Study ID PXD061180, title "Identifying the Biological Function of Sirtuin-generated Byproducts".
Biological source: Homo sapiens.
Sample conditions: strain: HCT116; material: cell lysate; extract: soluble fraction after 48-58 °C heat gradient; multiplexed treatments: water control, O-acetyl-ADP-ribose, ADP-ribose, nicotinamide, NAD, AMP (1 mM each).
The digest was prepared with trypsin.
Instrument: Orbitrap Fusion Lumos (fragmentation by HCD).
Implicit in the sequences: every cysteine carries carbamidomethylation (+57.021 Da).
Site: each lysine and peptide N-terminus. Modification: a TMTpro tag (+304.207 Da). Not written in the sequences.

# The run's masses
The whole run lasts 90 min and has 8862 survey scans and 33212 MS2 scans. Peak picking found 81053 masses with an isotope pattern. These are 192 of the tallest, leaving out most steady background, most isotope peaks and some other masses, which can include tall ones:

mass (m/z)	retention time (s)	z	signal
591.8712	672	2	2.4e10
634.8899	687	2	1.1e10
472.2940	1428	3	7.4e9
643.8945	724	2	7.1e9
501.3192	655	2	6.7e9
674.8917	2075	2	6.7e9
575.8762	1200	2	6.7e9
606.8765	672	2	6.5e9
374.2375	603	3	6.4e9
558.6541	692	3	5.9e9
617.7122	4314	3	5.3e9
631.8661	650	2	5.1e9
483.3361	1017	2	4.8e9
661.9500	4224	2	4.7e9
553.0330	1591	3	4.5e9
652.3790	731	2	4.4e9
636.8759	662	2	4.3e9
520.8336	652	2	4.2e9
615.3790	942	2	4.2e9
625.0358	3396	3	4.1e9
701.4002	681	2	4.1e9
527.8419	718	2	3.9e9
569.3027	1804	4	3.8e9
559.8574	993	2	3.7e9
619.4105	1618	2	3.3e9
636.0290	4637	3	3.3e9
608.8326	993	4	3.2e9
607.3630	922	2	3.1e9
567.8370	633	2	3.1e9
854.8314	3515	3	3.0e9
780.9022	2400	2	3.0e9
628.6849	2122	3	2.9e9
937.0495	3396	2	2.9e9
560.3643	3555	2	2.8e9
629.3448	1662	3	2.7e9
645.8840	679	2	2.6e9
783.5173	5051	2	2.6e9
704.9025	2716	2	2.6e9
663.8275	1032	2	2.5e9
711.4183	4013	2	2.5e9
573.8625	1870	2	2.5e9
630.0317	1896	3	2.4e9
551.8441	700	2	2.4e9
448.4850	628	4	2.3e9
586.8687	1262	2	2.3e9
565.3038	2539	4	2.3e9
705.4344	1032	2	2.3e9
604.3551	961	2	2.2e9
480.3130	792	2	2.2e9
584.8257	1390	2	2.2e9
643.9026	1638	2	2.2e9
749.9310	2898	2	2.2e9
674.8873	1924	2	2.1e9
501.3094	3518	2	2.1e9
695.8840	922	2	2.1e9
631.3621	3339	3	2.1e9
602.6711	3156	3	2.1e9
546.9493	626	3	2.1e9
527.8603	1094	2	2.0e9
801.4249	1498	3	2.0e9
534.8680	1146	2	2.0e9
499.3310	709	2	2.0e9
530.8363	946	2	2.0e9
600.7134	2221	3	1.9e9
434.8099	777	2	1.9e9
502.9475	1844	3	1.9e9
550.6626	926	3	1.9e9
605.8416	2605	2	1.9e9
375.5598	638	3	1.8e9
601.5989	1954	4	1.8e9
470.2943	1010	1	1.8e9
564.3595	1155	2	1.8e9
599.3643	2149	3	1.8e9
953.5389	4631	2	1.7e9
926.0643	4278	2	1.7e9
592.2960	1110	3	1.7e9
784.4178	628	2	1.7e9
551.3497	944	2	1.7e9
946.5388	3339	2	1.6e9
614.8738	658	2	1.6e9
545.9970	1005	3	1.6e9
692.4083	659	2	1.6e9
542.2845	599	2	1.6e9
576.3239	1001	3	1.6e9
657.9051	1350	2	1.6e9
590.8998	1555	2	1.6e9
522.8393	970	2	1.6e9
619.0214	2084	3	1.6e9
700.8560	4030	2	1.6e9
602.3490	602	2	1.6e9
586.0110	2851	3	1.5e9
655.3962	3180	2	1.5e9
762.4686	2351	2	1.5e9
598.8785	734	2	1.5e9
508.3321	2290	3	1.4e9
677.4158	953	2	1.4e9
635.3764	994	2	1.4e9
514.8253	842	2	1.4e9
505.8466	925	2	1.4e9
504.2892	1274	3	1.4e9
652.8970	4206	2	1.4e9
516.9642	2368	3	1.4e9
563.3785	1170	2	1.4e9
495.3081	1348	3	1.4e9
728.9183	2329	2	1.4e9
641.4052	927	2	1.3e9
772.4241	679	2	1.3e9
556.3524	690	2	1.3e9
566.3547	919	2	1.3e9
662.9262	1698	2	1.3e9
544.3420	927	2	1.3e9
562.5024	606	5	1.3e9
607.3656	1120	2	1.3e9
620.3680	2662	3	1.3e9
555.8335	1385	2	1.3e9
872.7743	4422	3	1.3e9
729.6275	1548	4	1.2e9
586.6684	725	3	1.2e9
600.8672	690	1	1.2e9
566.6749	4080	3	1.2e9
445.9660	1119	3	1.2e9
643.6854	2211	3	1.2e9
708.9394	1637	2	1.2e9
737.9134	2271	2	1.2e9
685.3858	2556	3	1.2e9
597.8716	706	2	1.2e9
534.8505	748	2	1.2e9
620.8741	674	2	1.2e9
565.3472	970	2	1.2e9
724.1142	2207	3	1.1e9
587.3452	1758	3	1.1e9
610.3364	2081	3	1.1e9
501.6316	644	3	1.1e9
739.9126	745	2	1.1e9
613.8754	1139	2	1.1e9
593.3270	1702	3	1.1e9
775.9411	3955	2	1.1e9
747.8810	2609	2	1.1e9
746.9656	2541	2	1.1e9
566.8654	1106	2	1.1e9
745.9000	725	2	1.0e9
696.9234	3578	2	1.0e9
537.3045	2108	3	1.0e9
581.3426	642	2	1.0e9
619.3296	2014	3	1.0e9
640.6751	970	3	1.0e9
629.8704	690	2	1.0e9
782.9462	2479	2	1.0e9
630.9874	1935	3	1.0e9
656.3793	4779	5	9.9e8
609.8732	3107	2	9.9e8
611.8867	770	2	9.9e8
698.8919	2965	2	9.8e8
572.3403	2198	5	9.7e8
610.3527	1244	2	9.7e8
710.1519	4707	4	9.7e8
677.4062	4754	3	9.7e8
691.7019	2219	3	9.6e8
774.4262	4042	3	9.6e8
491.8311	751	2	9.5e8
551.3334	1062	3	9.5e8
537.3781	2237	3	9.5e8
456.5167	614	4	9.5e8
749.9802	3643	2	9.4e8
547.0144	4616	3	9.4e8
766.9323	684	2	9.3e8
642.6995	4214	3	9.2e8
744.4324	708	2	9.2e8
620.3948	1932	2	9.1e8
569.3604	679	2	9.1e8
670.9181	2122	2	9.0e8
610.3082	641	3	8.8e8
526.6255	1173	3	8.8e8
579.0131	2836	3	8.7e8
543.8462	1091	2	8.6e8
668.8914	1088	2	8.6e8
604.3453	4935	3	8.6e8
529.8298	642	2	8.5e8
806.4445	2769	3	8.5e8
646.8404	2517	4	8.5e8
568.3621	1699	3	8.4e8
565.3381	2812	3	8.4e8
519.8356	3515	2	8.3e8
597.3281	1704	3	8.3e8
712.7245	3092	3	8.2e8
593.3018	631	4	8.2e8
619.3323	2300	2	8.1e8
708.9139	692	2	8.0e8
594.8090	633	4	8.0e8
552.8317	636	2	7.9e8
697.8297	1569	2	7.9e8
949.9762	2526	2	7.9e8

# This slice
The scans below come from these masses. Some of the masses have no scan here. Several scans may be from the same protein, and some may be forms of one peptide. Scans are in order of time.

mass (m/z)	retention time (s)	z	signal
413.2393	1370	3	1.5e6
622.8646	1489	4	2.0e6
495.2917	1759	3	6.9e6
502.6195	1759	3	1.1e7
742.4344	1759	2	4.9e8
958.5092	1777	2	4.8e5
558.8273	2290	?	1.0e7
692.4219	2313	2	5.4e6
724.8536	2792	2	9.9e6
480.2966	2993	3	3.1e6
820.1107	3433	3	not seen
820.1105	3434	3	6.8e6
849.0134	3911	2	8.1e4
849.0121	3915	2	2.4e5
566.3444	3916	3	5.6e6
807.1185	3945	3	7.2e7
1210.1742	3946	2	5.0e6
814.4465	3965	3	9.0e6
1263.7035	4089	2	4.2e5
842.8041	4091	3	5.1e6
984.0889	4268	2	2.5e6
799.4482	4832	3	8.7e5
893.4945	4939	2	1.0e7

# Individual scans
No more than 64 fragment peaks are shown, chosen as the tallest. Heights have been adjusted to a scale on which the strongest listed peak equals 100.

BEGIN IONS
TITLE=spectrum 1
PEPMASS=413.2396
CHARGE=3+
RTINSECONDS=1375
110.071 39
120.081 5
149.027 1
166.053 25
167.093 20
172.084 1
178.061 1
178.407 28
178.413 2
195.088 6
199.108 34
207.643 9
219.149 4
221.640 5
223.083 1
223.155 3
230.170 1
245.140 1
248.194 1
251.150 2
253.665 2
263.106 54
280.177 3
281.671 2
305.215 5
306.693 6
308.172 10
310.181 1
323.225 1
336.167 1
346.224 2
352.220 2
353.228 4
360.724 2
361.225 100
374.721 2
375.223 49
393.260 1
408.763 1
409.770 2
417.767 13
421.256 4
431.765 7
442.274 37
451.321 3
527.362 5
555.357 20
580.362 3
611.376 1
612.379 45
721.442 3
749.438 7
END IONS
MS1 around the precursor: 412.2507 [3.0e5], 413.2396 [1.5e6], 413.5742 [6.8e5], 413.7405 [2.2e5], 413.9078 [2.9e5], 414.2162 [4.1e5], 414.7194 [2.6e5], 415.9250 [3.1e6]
Labelled peaks:
mz,ion
166.053,y1
263.106,y2
442.274,b1
221.640,b1^2
555.357,b2
612.379,b3
306.693,b3^2
749.438,b4
375.223,b4^2
431.765,b5^2
199.108,y2-CH4SO
527.362,a2
721.442,a4
167.093,internal GH-CO
195.088,internal GH
223.155,internal HL-CO
251.150,internal HL
308.172,internal IGH
421.256,internal IGHL
110.071,imm H
305.215,intact tag
Candidate peptides:
#1 HIGHLLPM(+15.99) | high, 99%
Source protein: N-acetyl-D-glucosamine kinase (NAGK, Q9UJ70)

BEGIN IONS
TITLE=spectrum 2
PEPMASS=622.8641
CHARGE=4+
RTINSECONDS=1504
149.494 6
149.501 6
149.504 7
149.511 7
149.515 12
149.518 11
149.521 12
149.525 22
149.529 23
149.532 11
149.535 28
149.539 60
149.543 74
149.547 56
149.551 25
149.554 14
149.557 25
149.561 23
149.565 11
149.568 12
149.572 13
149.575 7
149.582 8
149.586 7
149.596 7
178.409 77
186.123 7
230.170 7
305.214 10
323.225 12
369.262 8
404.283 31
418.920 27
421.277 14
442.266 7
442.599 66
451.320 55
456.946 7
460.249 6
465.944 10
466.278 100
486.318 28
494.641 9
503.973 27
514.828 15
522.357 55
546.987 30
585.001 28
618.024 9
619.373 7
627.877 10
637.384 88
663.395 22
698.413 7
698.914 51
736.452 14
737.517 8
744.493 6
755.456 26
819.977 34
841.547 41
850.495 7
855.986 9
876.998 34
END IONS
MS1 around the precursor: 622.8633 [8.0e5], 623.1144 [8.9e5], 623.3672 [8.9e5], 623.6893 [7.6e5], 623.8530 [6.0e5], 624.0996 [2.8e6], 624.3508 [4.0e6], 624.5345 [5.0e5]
Labelled peaks:
mz,ion
451.320,y1
522.357,y2
637.384,y3
736.452,y4
850.495,y5
737.517,b1
369.262,b1^2
486.318,b3^2
514.828,b4^2
627.877,b6^2
418.920,b6^3
663.395,b7^2
442.599,b7^3
698.914,b8^2
466.278,b8^3
755.456,b9^2
503.973,b9^3
819.977,b10^2
546.987,b10^3
876.998,b11^2
585.001,b11^3
618.024,b12^3
619.373,y3-H2O
305.214,intact tag
Candidate peptides:
#1 KPHGPEAALENVDAK | high, 99%
Source protein: E3 ubiquitin-protein ligase CBL-B (CBLB, Q13191)

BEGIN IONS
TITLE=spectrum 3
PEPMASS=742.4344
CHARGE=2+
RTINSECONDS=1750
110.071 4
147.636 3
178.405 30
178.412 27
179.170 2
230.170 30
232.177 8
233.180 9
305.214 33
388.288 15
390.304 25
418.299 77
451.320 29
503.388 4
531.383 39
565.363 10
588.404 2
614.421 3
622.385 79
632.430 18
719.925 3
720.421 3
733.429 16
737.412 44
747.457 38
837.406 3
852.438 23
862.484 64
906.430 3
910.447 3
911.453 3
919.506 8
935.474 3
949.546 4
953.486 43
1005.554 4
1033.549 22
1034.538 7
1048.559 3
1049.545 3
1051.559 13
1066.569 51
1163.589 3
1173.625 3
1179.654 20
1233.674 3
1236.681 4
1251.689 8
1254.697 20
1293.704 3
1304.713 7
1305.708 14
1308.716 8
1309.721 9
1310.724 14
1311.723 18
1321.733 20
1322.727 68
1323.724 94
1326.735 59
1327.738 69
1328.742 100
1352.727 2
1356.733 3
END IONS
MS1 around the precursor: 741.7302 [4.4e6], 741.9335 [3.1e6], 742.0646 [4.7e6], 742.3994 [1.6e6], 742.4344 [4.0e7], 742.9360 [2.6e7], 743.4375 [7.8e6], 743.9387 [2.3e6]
Labelled peaks:
mz,ion
451.320,y1
565.363,y2
622.385,y3
737.412,y4
852.438,y5
953.486,y6
1066.569,y7
418.299,b1
531.383,b2
632.430,b3
747.457,b4
862.484,b5
919.506,b6
1033.549,b7
935.474,y6-H2O
1048.559,y7-H2O
1049.545,y7-NH3
614.421,b3-H2O
390.304,a1
503.388,a2
1005.554,a7
733.429,precursor-H2O^2
305.214,intact tag
Candidate peptides:
#1 LLTDDGNK | high, 99%
Source protein: 26S proteasome non-ATPase regulatory subunit 2 (PSMD2, Q13200)

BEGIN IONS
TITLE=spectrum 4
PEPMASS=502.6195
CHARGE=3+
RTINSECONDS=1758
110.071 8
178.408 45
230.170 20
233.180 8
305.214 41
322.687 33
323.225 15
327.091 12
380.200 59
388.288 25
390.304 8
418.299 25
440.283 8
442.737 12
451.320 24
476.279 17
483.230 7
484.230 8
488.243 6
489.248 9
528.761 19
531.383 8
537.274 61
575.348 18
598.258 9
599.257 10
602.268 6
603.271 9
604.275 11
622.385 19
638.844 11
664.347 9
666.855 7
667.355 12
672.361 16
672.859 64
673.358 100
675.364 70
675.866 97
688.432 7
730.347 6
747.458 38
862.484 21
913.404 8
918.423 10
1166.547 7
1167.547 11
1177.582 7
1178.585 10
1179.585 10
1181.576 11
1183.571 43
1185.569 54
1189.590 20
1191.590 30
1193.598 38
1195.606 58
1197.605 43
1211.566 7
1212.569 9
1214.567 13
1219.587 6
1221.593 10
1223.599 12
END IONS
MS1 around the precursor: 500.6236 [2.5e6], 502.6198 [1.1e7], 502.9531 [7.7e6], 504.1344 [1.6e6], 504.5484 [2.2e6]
Labelled peaks:
mz,ion
451.320,y1
622.385,y3
380.200,y4^2
488.243,y6^2
418.299,b1
531.383,b2
747.458,b4
390.304,a1
305.214,intact tag
Candidate peptides:
#1 LLTDDGNK, carrying a sodium ion in place of a proton (+21.982 Da) at an undetermined site | low, 40%
Source protein: 26S proteasome non-ATPase regulatory subunit 2 (PSMD2, Q13200), if the peptide is right

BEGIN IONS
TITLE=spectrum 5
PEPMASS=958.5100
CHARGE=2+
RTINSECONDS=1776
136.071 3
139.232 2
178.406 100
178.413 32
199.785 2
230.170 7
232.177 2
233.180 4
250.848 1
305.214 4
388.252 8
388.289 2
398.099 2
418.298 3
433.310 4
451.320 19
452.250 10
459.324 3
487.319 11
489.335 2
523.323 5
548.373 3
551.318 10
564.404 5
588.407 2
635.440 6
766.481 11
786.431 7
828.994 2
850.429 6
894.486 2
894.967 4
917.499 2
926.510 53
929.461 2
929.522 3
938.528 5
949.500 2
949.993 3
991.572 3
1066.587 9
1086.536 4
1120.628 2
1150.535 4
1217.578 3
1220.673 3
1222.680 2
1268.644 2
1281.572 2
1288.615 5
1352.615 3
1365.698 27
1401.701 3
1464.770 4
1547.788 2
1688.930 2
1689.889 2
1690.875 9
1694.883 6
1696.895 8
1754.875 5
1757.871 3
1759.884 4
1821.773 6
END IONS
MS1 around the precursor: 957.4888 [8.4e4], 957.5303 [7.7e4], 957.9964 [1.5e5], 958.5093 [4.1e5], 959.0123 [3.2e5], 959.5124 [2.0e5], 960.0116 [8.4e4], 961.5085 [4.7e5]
Labelled peaks:
mz,ion
451.320,y1
564.404,y2
635.440,y3
766.481,y4
938.528,y6
1066.587,y7
1268.644,y9
1365.698,y10
1464.770,y11
452.250,b1
551.318,b2
850.429,b5
1150.535,b8
1281.572,b9
1352.615,b10
433.310,y1-H2O
487.319,b2-CH4SO
786.431,b5-CH4SO
1086.536,b8-CH4SO
1217.578,b9-CH4SO
1288.615,b10-CH4SO
1401.701,b11-CH4SO
523.323,a2
926.510,precursor-CH4SO^2
949.500,precursor-H2O^2
949.993,precursor-NH3^2
305.214,intact tag
Candidate peptides:
#1 M(+15.99)VPSDQGDMALK | high, 99%
Source protein: Retinoid-inducible serine carboxypeptidase (SCPEP1, Q9HB40)

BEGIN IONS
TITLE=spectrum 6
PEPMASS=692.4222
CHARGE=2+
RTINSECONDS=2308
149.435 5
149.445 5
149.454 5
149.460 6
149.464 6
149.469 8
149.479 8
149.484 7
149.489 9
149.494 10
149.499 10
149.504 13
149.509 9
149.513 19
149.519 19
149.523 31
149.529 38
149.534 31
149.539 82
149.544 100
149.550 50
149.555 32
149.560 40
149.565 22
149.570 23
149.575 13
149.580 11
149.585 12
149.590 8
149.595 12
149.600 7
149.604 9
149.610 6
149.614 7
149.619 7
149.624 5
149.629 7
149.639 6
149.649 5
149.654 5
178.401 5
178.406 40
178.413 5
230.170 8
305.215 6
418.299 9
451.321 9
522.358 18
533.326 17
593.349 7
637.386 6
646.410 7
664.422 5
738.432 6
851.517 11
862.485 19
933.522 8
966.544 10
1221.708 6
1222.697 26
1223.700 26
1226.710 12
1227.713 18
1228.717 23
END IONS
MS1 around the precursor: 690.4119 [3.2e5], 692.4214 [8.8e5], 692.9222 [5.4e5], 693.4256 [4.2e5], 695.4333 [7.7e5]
Labelled peaks:
mz,ion
451.321,y1
522.358,y2
637.386,y3
738.432,y4
851.517,y5
966.544,y6
418.299,b1
533.326,b2
646.410,b3
862.485,b5
933.522,b6
305.215,intact tag
Candidate peptides:
#1 LDLTDAK | fairly high, 90%
Source protein: AT-rich interactive domain-containing protein 4B (ARID4B, Q4LE39)

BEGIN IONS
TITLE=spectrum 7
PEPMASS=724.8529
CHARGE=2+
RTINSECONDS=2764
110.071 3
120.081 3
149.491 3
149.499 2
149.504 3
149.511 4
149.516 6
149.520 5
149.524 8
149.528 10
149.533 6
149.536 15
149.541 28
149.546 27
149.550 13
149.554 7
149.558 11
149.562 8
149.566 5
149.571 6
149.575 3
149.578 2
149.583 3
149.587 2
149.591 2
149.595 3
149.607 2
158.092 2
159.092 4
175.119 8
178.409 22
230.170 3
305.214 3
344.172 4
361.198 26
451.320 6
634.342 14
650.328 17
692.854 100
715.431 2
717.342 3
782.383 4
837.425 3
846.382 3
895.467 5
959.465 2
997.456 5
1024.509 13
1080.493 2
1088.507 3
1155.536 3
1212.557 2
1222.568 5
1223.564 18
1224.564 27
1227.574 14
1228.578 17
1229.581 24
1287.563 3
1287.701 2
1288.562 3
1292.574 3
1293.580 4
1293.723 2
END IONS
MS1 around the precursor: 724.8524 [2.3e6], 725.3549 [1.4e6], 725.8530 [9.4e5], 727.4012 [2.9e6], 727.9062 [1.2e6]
Labelled peaks:
mz,ion
175.119,y1
361.198,y2
837.425,y6
997.456,y7
846.382,b4
959.465,b5
1088.507,b6
158.092,y1-NH3
344.172,y2-NH3
782.383,b4-CH4SO
895.467,b5-CH4SO
1024.509,b6-CH4SO
692.854,precursor-CH4SO^2
120.081,imm F
159.092,imm W
305.214,intact tag
Candidate peptides:
#1 M(+15.99)CSFLEWR | fairly high, 90%
Source protein: AP-1 complex subunit sigma-2 (AP1S2, P56377) (or a close relative)

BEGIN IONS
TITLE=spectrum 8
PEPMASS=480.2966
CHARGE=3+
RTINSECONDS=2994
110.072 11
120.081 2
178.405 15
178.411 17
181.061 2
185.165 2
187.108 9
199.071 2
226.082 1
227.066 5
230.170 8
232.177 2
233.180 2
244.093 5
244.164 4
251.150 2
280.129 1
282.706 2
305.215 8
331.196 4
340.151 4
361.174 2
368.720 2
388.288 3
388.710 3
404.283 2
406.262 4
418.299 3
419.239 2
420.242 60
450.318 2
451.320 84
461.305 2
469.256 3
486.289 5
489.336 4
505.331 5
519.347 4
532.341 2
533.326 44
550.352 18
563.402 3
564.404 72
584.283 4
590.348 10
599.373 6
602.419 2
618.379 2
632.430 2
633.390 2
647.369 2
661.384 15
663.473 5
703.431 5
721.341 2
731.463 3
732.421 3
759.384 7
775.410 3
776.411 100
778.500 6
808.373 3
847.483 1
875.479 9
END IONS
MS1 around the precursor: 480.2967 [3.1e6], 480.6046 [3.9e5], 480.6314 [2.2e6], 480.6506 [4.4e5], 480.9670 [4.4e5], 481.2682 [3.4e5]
Labelled peaks:
mz,ion
451.320,y1
564.404,y2
282.706,y2^2
663.473,y3
778.500,y4
420.242,b1
533.326,b2
661.384,b3
776.411,b4
875.479,b5
759.384,b4-NH3
505.331,a2
633.390,a3
847.483,a5
244.093,internal QD
305.215,intact tag
Candidate peptides:
#1 DLQDVLK | low, 50%
#2 DLQDVIK | low, 50%
Source protein: Transcriptional activator Myb (MYB, P10242) (or a close relative)

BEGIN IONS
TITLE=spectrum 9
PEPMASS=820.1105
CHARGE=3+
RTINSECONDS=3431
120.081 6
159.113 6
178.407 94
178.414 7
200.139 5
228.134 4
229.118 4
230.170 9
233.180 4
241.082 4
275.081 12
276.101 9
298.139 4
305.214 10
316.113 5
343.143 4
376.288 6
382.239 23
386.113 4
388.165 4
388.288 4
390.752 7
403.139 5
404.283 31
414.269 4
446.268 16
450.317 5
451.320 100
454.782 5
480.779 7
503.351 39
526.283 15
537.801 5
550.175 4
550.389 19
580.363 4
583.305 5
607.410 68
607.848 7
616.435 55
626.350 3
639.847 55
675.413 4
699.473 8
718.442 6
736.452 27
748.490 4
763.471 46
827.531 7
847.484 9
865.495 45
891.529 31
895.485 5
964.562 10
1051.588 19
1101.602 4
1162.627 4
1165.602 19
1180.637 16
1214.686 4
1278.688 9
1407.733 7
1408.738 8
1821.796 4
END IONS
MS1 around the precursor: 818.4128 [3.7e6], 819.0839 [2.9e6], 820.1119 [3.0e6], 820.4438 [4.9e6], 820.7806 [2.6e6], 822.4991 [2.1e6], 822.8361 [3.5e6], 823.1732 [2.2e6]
Labelled peaks:
mz,ion
451.320,y1
550.389,y2
607.410,y3
736.452,y4
865.495,y5
964.562,y6
1051.588,y7
1180.637,y8
404.283,b1
503.351,b2
616.435,b3
763.471,b4
891.529,b5
1165.602,b7
1278.688,b8
1407.733,b9
718.442,y4-H2O
847.484,y5-H2O
1162.627,y8-H2O
699.473,b4-CH4SO
827.531,b5-CH4SO
1101.602,b7-CH4SO
1214.686,b8-CH4SO
376.288,a1
200.139,internal NI-CO
228.134,internal NI
229.118,internal VE
275.081,internal CN
276.101,internal M(+15.99)Q
316.113,internal EEG
388.165,internal CNI
403.139,internal QCN
550.175,internal M(+15.99)QCN
305.214,intact tag
1408.738,b9 iso1
Candidate peptides:
#1 VVLM(+15.99)QCNIESVEEGVK | high, 99%
Source protein: Nuclear receptor-binding protein (NRBP1, Q9UHY1)

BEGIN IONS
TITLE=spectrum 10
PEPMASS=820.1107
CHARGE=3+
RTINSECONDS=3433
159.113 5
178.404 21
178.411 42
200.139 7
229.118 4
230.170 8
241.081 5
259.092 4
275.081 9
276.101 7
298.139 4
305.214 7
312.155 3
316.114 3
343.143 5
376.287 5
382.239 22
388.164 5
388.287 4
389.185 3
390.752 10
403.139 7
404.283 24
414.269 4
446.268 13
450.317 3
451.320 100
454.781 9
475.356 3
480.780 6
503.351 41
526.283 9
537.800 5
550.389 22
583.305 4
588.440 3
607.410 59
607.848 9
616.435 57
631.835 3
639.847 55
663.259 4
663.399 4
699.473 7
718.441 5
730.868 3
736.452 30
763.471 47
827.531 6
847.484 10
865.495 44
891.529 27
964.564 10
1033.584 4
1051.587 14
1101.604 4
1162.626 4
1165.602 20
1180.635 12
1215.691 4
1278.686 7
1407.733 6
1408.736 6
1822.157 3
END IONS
Same precursor as scan 9 and at about the same time. Shared peaks include that scan's y1, y2, y3, y4, y5, y6, y7 and y8.
Labelled peaks:
mz,ion
451.320,y1
550.389,y2
607.410,y3
736.452,y4
865.495,y5
964.564,y6
1051.587,y7
1180.635,y8
404.283,b1
503.351,b2
616.435,b3
763.471,b4
891.529,b5
1165.602,b7
1278.686,b8
1407.733,b9
718.441,y4-H2O
847.484,y5-H2O
1033.584,y7-H2O
1162.626,y8-H2O
699.473,b4-CH4SO
827.531,b5-CH4SO
1101.604,b7-CH4SO
376.287,a1
475.356,a2
588.440,a3
229.118,internal VE
241.081,internal EE-H2O
259.092,internal EE
275.081,internal CN
276.101,internal M(+15.99)Q
316.114,internal EEG
388.164,internal CNI
389.185,internal LM(+15.99)Q
403.139,internal QCN
305.214,intact tag
1408.736,b9 iso1
Candidate peptides:
#1 VVLM(+15.99)QCNIESVEEGVK | high, 99%
Source protein: Nuclear receptor-binding protein (NRBP1, Q9UHY1)

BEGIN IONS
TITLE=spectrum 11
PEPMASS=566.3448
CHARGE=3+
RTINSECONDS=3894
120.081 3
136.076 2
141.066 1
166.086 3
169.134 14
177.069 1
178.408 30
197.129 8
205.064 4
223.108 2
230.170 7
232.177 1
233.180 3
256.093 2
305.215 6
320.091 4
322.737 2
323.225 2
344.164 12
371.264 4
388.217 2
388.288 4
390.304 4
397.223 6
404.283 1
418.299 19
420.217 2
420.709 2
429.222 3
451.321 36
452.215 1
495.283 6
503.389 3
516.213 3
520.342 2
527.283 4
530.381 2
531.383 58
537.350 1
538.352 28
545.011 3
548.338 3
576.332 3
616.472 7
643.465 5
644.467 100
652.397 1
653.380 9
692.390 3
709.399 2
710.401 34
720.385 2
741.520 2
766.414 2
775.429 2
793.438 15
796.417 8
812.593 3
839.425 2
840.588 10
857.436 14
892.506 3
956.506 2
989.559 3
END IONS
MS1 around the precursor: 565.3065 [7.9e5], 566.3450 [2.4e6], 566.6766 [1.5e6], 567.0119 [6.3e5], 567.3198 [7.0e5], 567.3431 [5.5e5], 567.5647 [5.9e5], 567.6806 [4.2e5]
Labelled peaks:
mz,ion
451.321,y1
538.352,y2
653.380,y3
710.401,y4
857.436,y5
429.222,y5^2
956.506,y6
527.283,y7^2
418.299,b1
531.383,b2
644.467,b3
741.520,b4
840.588,b5
520.342,y2-H2O
692.390,y4-H2O
793.438,y5-CH4SO
839.425,y5-H2O
397.223,y5-CH4SO^2
420.217,y5-H2O^2
420.709,y5-NH3^2
892.506,y6-CH4SO
989.559,y7-CH4SO
495.283,y7-CH4SO^2
390.304,a1
503.389,a2
616.472,a3
812.593,a5
545.011,precursor-CH4SO^3
169.134,internal PV-CO
177.069,internal M(+15.99)G-CO
197.129,internal PV
205.064,internal M(+15.99)G
320.091,internal M(+15.99)GD
344.164,internal PVM(+15.99)
516.213,internal PVM(+15.99)GD
305.215,intact tag
Candidate peptides:
#1 LLLPVM(+15.99)GDSK | high, 99%
Source protein: 26S proteasome non-ATPase regulatory subunit 2 (PSMD2, Q13200)

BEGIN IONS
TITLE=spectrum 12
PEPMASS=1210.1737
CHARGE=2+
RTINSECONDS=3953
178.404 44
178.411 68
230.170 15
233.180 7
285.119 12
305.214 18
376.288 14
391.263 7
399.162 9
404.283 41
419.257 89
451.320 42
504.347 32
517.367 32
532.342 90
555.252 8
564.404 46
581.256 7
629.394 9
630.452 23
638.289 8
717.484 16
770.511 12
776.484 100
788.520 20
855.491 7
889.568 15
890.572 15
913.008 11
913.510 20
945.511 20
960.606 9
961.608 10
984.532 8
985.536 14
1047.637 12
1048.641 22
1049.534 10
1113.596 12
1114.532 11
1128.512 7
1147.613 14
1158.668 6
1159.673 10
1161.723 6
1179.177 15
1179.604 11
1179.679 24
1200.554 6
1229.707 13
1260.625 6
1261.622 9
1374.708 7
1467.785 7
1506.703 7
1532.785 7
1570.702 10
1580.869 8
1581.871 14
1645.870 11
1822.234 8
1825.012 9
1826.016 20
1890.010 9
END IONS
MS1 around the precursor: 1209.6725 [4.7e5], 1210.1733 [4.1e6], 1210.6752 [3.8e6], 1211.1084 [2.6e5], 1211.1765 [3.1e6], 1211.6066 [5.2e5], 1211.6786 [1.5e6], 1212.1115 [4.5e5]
Labelled peaks:
mz,ion
451.320,y1
564.404,y2
776.484,y4
889.568,y5
960.606,y6
1047.637,y7
419.257,b1
532.342,b2
629.394,b3
855.491,b5
984.532,b6
391.263,a1
504.347,a2
581.256,internal PPEEQ
305.214,intact tag
890.572,y5 iso1
961.608,y6 iso1
Candidate peptides:
#1 NLPPEEQM(+15.99)ISALPDIK | high, 99%
Source protein: Protein phosphatase 1G (PPM1G, O15355)

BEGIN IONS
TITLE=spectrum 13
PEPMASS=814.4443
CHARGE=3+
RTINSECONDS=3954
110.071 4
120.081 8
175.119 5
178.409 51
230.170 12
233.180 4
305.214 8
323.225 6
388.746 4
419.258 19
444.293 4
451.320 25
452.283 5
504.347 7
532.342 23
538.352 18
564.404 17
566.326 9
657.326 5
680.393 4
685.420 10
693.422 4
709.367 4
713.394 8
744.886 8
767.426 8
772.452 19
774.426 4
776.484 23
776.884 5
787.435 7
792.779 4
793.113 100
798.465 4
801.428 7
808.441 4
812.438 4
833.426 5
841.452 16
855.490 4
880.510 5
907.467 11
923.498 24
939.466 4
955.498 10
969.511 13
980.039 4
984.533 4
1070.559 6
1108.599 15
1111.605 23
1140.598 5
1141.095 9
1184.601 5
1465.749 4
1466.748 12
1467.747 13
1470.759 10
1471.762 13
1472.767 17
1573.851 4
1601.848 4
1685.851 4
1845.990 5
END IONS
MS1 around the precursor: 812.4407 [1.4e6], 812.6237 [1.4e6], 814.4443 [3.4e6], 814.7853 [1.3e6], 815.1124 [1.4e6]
Labelled peaks:
mz,ion
451.320,y1
564.404,y2
776.484,y4
388.746,y4^2
955.498,y14^2
419.258,b1
532.342,b2
855.490,b5
1845.990,y14-CH4SO
923.498,y14-CH4SO^2
1601.848,b12-CH4SO
504.347,a2
793.113,precursor-CH4SO^3
808.441,precursor-H2O^3
305.214,intact tag
Candidate peptides:
#1 NLPPEEQM(+15.99)ISALPDIK + a sodium ion in place of a proton (+21.982 Da) (site open) | low, 40%
Source protein: Protein phosphatase 1G (PPM1G, O15355), if the peptide is right

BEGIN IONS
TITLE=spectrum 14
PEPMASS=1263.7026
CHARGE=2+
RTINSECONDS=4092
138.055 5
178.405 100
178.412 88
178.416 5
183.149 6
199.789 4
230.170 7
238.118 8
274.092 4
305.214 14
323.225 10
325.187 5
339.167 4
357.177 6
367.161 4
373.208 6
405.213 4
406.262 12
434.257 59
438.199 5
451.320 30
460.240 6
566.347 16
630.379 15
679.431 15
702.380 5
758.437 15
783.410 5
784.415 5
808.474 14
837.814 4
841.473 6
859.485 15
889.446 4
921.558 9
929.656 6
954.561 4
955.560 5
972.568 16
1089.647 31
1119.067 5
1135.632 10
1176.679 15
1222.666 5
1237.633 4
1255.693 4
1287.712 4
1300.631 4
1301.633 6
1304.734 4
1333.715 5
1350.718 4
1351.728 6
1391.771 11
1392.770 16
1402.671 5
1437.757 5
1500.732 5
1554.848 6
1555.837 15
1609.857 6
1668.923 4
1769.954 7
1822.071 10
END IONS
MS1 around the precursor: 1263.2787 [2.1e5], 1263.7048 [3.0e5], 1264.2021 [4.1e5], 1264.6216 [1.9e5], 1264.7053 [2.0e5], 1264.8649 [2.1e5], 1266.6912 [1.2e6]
Labelled peaks:
mz,ion
451.320,y1
566.347,y2
679.431,y3
808.474,y4
921.558,y5
1089.647,y7
1176.679,y8
1304.734,y9
1391.771,y10
1554.848,y11
434.257,b1
630.379,b3
758.437,b4
859.485,b5
972.568,b6
1135.632,b7
1222.666,b8
1350.718,b9
1437.757,b10
1287.712,y9-NH3
841.473,b5-H2O
954.561,b6-H2O
406.262,a1
325.187,internal PVQ
702.380,internal PVQTLY
305.214,intact tag
1351.728,b9 iso1
1392.770,y10 iso1
Candidate peptides:
#1 EPVQTLYSQSPALELDK | high, 99%
Source protein: Nuclear receptor-binding protein (NRBP1, Q9UHY1)

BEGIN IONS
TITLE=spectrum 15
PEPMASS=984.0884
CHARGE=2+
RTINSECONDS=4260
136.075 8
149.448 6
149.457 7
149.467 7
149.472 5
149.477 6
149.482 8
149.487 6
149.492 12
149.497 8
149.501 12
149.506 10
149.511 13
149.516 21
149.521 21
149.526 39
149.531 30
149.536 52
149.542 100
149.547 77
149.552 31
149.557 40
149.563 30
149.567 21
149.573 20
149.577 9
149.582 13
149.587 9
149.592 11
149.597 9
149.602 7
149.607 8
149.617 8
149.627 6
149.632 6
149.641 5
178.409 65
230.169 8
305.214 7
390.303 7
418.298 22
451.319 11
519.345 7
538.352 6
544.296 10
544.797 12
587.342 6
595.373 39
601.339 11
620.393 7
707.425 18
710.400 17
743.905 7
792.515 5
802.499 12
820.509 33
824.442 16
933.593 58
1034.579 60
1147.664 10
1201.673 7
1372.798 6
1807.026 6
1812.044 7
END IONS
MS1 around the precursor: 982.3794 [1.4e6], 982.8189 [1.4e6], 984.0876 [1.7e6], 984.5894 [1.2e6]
Labelled peaks:
mz,ion
451.319,y1
538.352,y2
595.373,y3
710.400,y4
824.442,y5
1034.579,y7
1147.664,y8
418.298,b1
519.345,b2
620.393,b3
707.425,b4
820.509,b5
933.593,b6
1372.798,b10
802.499,b5-H2O
390.303,a1
792.515,a5
305.214,intact tag
Candidate peptides:
#1 ITTSLLPINN(+0.98)GSK | high, 99%
Source protein: Sorting nexin-1 (SNX1, Q13596)

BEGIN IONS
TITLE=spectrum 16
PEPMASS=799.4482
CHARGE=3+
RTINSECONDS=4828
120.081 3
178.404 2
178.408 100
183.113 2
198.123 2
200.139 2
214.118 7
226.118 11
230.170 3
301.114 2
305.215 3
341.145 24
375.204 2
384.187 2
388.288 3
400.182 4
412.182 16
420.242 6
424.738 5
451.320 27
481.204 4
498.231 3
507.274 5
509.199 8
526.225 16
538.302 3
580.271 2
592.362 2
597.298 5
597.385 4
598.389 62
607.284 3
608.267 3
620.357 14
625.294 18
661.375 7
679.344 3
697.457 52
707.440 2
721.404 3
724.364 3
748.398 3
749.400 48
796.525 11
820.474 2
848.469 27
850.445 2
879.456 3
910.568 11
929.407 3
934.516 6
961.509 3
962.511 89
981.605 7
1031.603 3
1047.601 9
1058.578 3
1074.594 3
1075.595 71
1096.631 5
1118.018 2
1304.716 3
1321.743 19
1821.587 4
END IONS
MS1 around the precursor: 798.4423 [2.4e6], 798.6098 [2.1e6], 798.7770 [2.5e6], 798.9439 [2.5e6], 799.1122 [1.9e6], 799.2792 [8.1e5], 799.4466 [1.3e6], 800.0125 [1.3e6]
Labelled peaks:
mz,ion
451.320,y1
598.389,y2
697.457,y3
796.525,y4
910.568,y5
981.605,y6
1096.631,y7
1321.743,y9
661.375,y9^2
420.242,b1
507.274,b2
620.357,b3
749.400,b4
848.469,b5
962.511,b6
1075.595,b7
1304.716,y9-NH3
1058.578,b7-NH3
592.362,a3
721.404,a4
820.474,a5
934.516,a6
1047.601,a7
198.123,internal PQ-CO
214.118,internal VN
226.118,internal PQ
301.114,internal DAN
341.145,internal PQD
400.182,internal DANV
412.182,internal PQDA
526.225,internal PQDAN
625.294,internal PQDANV
120.081,imm F
305.215,intact tag
Candidate peptides:
#1 DSLEVNIPQDANVVFK | high, 99%
Source protein: Thioredoxin domain-containing protein 16 (TXNDC16, Q9P2K2)

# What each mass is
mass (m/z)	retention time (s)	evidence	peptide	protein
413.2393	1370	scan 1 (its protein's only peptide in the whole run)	HIGHLLPM(+15.99)	NAGK (rests on one peptide)
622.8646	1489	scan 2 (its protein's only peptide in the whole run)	KPHGPEAALENVDAK	CBLB (rests on one peptide)
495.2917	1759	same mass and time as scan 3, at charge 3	LLTDDGNK	PSMD2
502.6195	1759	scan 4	LLTDDGNK + a sodium ion in place of a proton (+21.982 Da) (site open) (only a guess)	PSMD2, if the peptide is right
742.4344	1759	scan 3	LLTDDGNK	PSMD2
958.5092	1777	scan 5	M(+15.99)VPSDQGDMALK	SCPEP1
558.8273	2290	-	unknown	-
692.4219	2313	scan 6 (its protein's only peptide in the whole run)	LDLTDAK	ARID4B (rests on one peptide)
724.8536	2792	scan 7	M(+15.99)CSFLEWR	AP1S2 (or a close relative)
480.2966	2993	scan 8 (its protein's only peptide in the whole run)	DLQDVLK (I or L uncertain)	MYB (or a close relative) (rests on one peptide)
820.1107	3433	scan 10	VVLM(+15.99)QCNIESVEEGVK	NRBP1
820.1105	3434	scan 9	VVLM(+15.99)QCNIESVEEGVK	NRBP1
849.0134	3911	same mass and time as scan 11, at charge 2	LLLPVM(+15.99)GDSK	PSMD2
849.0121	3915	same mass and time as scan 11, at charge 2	LLLPVM(+15.99)GDSK	PSMD2
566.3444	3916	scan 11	LLLPVM(+15.99)GDSK	PSMD2
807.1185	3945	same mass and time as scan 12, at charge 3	NLPPEEQM(+15.99)ISALPDIK	PPM1G
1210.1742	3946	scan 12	NLPPEEQM(+15.99)ISALPDIK	PPM1G
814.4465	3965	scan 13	NLPPEEQM(+15.99)ISALPDIK + a sodium ion in place of a proton (+21.982 Da) (site open) (only a guess)	PPM1G, if the peptide is right
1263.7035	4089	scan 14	EPVQTLYSQSPALELDK	NRBP1
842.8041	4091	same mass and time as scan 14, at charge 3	EPVQTLYSQSPALELDK	NRBP1
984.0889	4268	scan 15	ITTSLLPINN(+0.98)GSK	SNX1
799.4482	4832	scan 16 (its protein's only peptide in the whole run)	DSLEVNIPQDANVVFK	TXNDC16 (rests on one peptide)
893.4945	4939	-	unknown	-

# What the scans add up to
- Scans 3 and 11: 2 peptides of 26S proteasome non-ATPase regulatory subunit 2 (PSMD2, Q13200). These scans cover residues 390-397 and 500-509 of its 908 residues. Scan 4 may belong here too.
- Scans 9, 10 and 14: 2 peptides of Nuclear receptor-binding protein (NRBP1, Q9UHY1). These scans cover residues 376-392 and 444-459 of its 535 residues.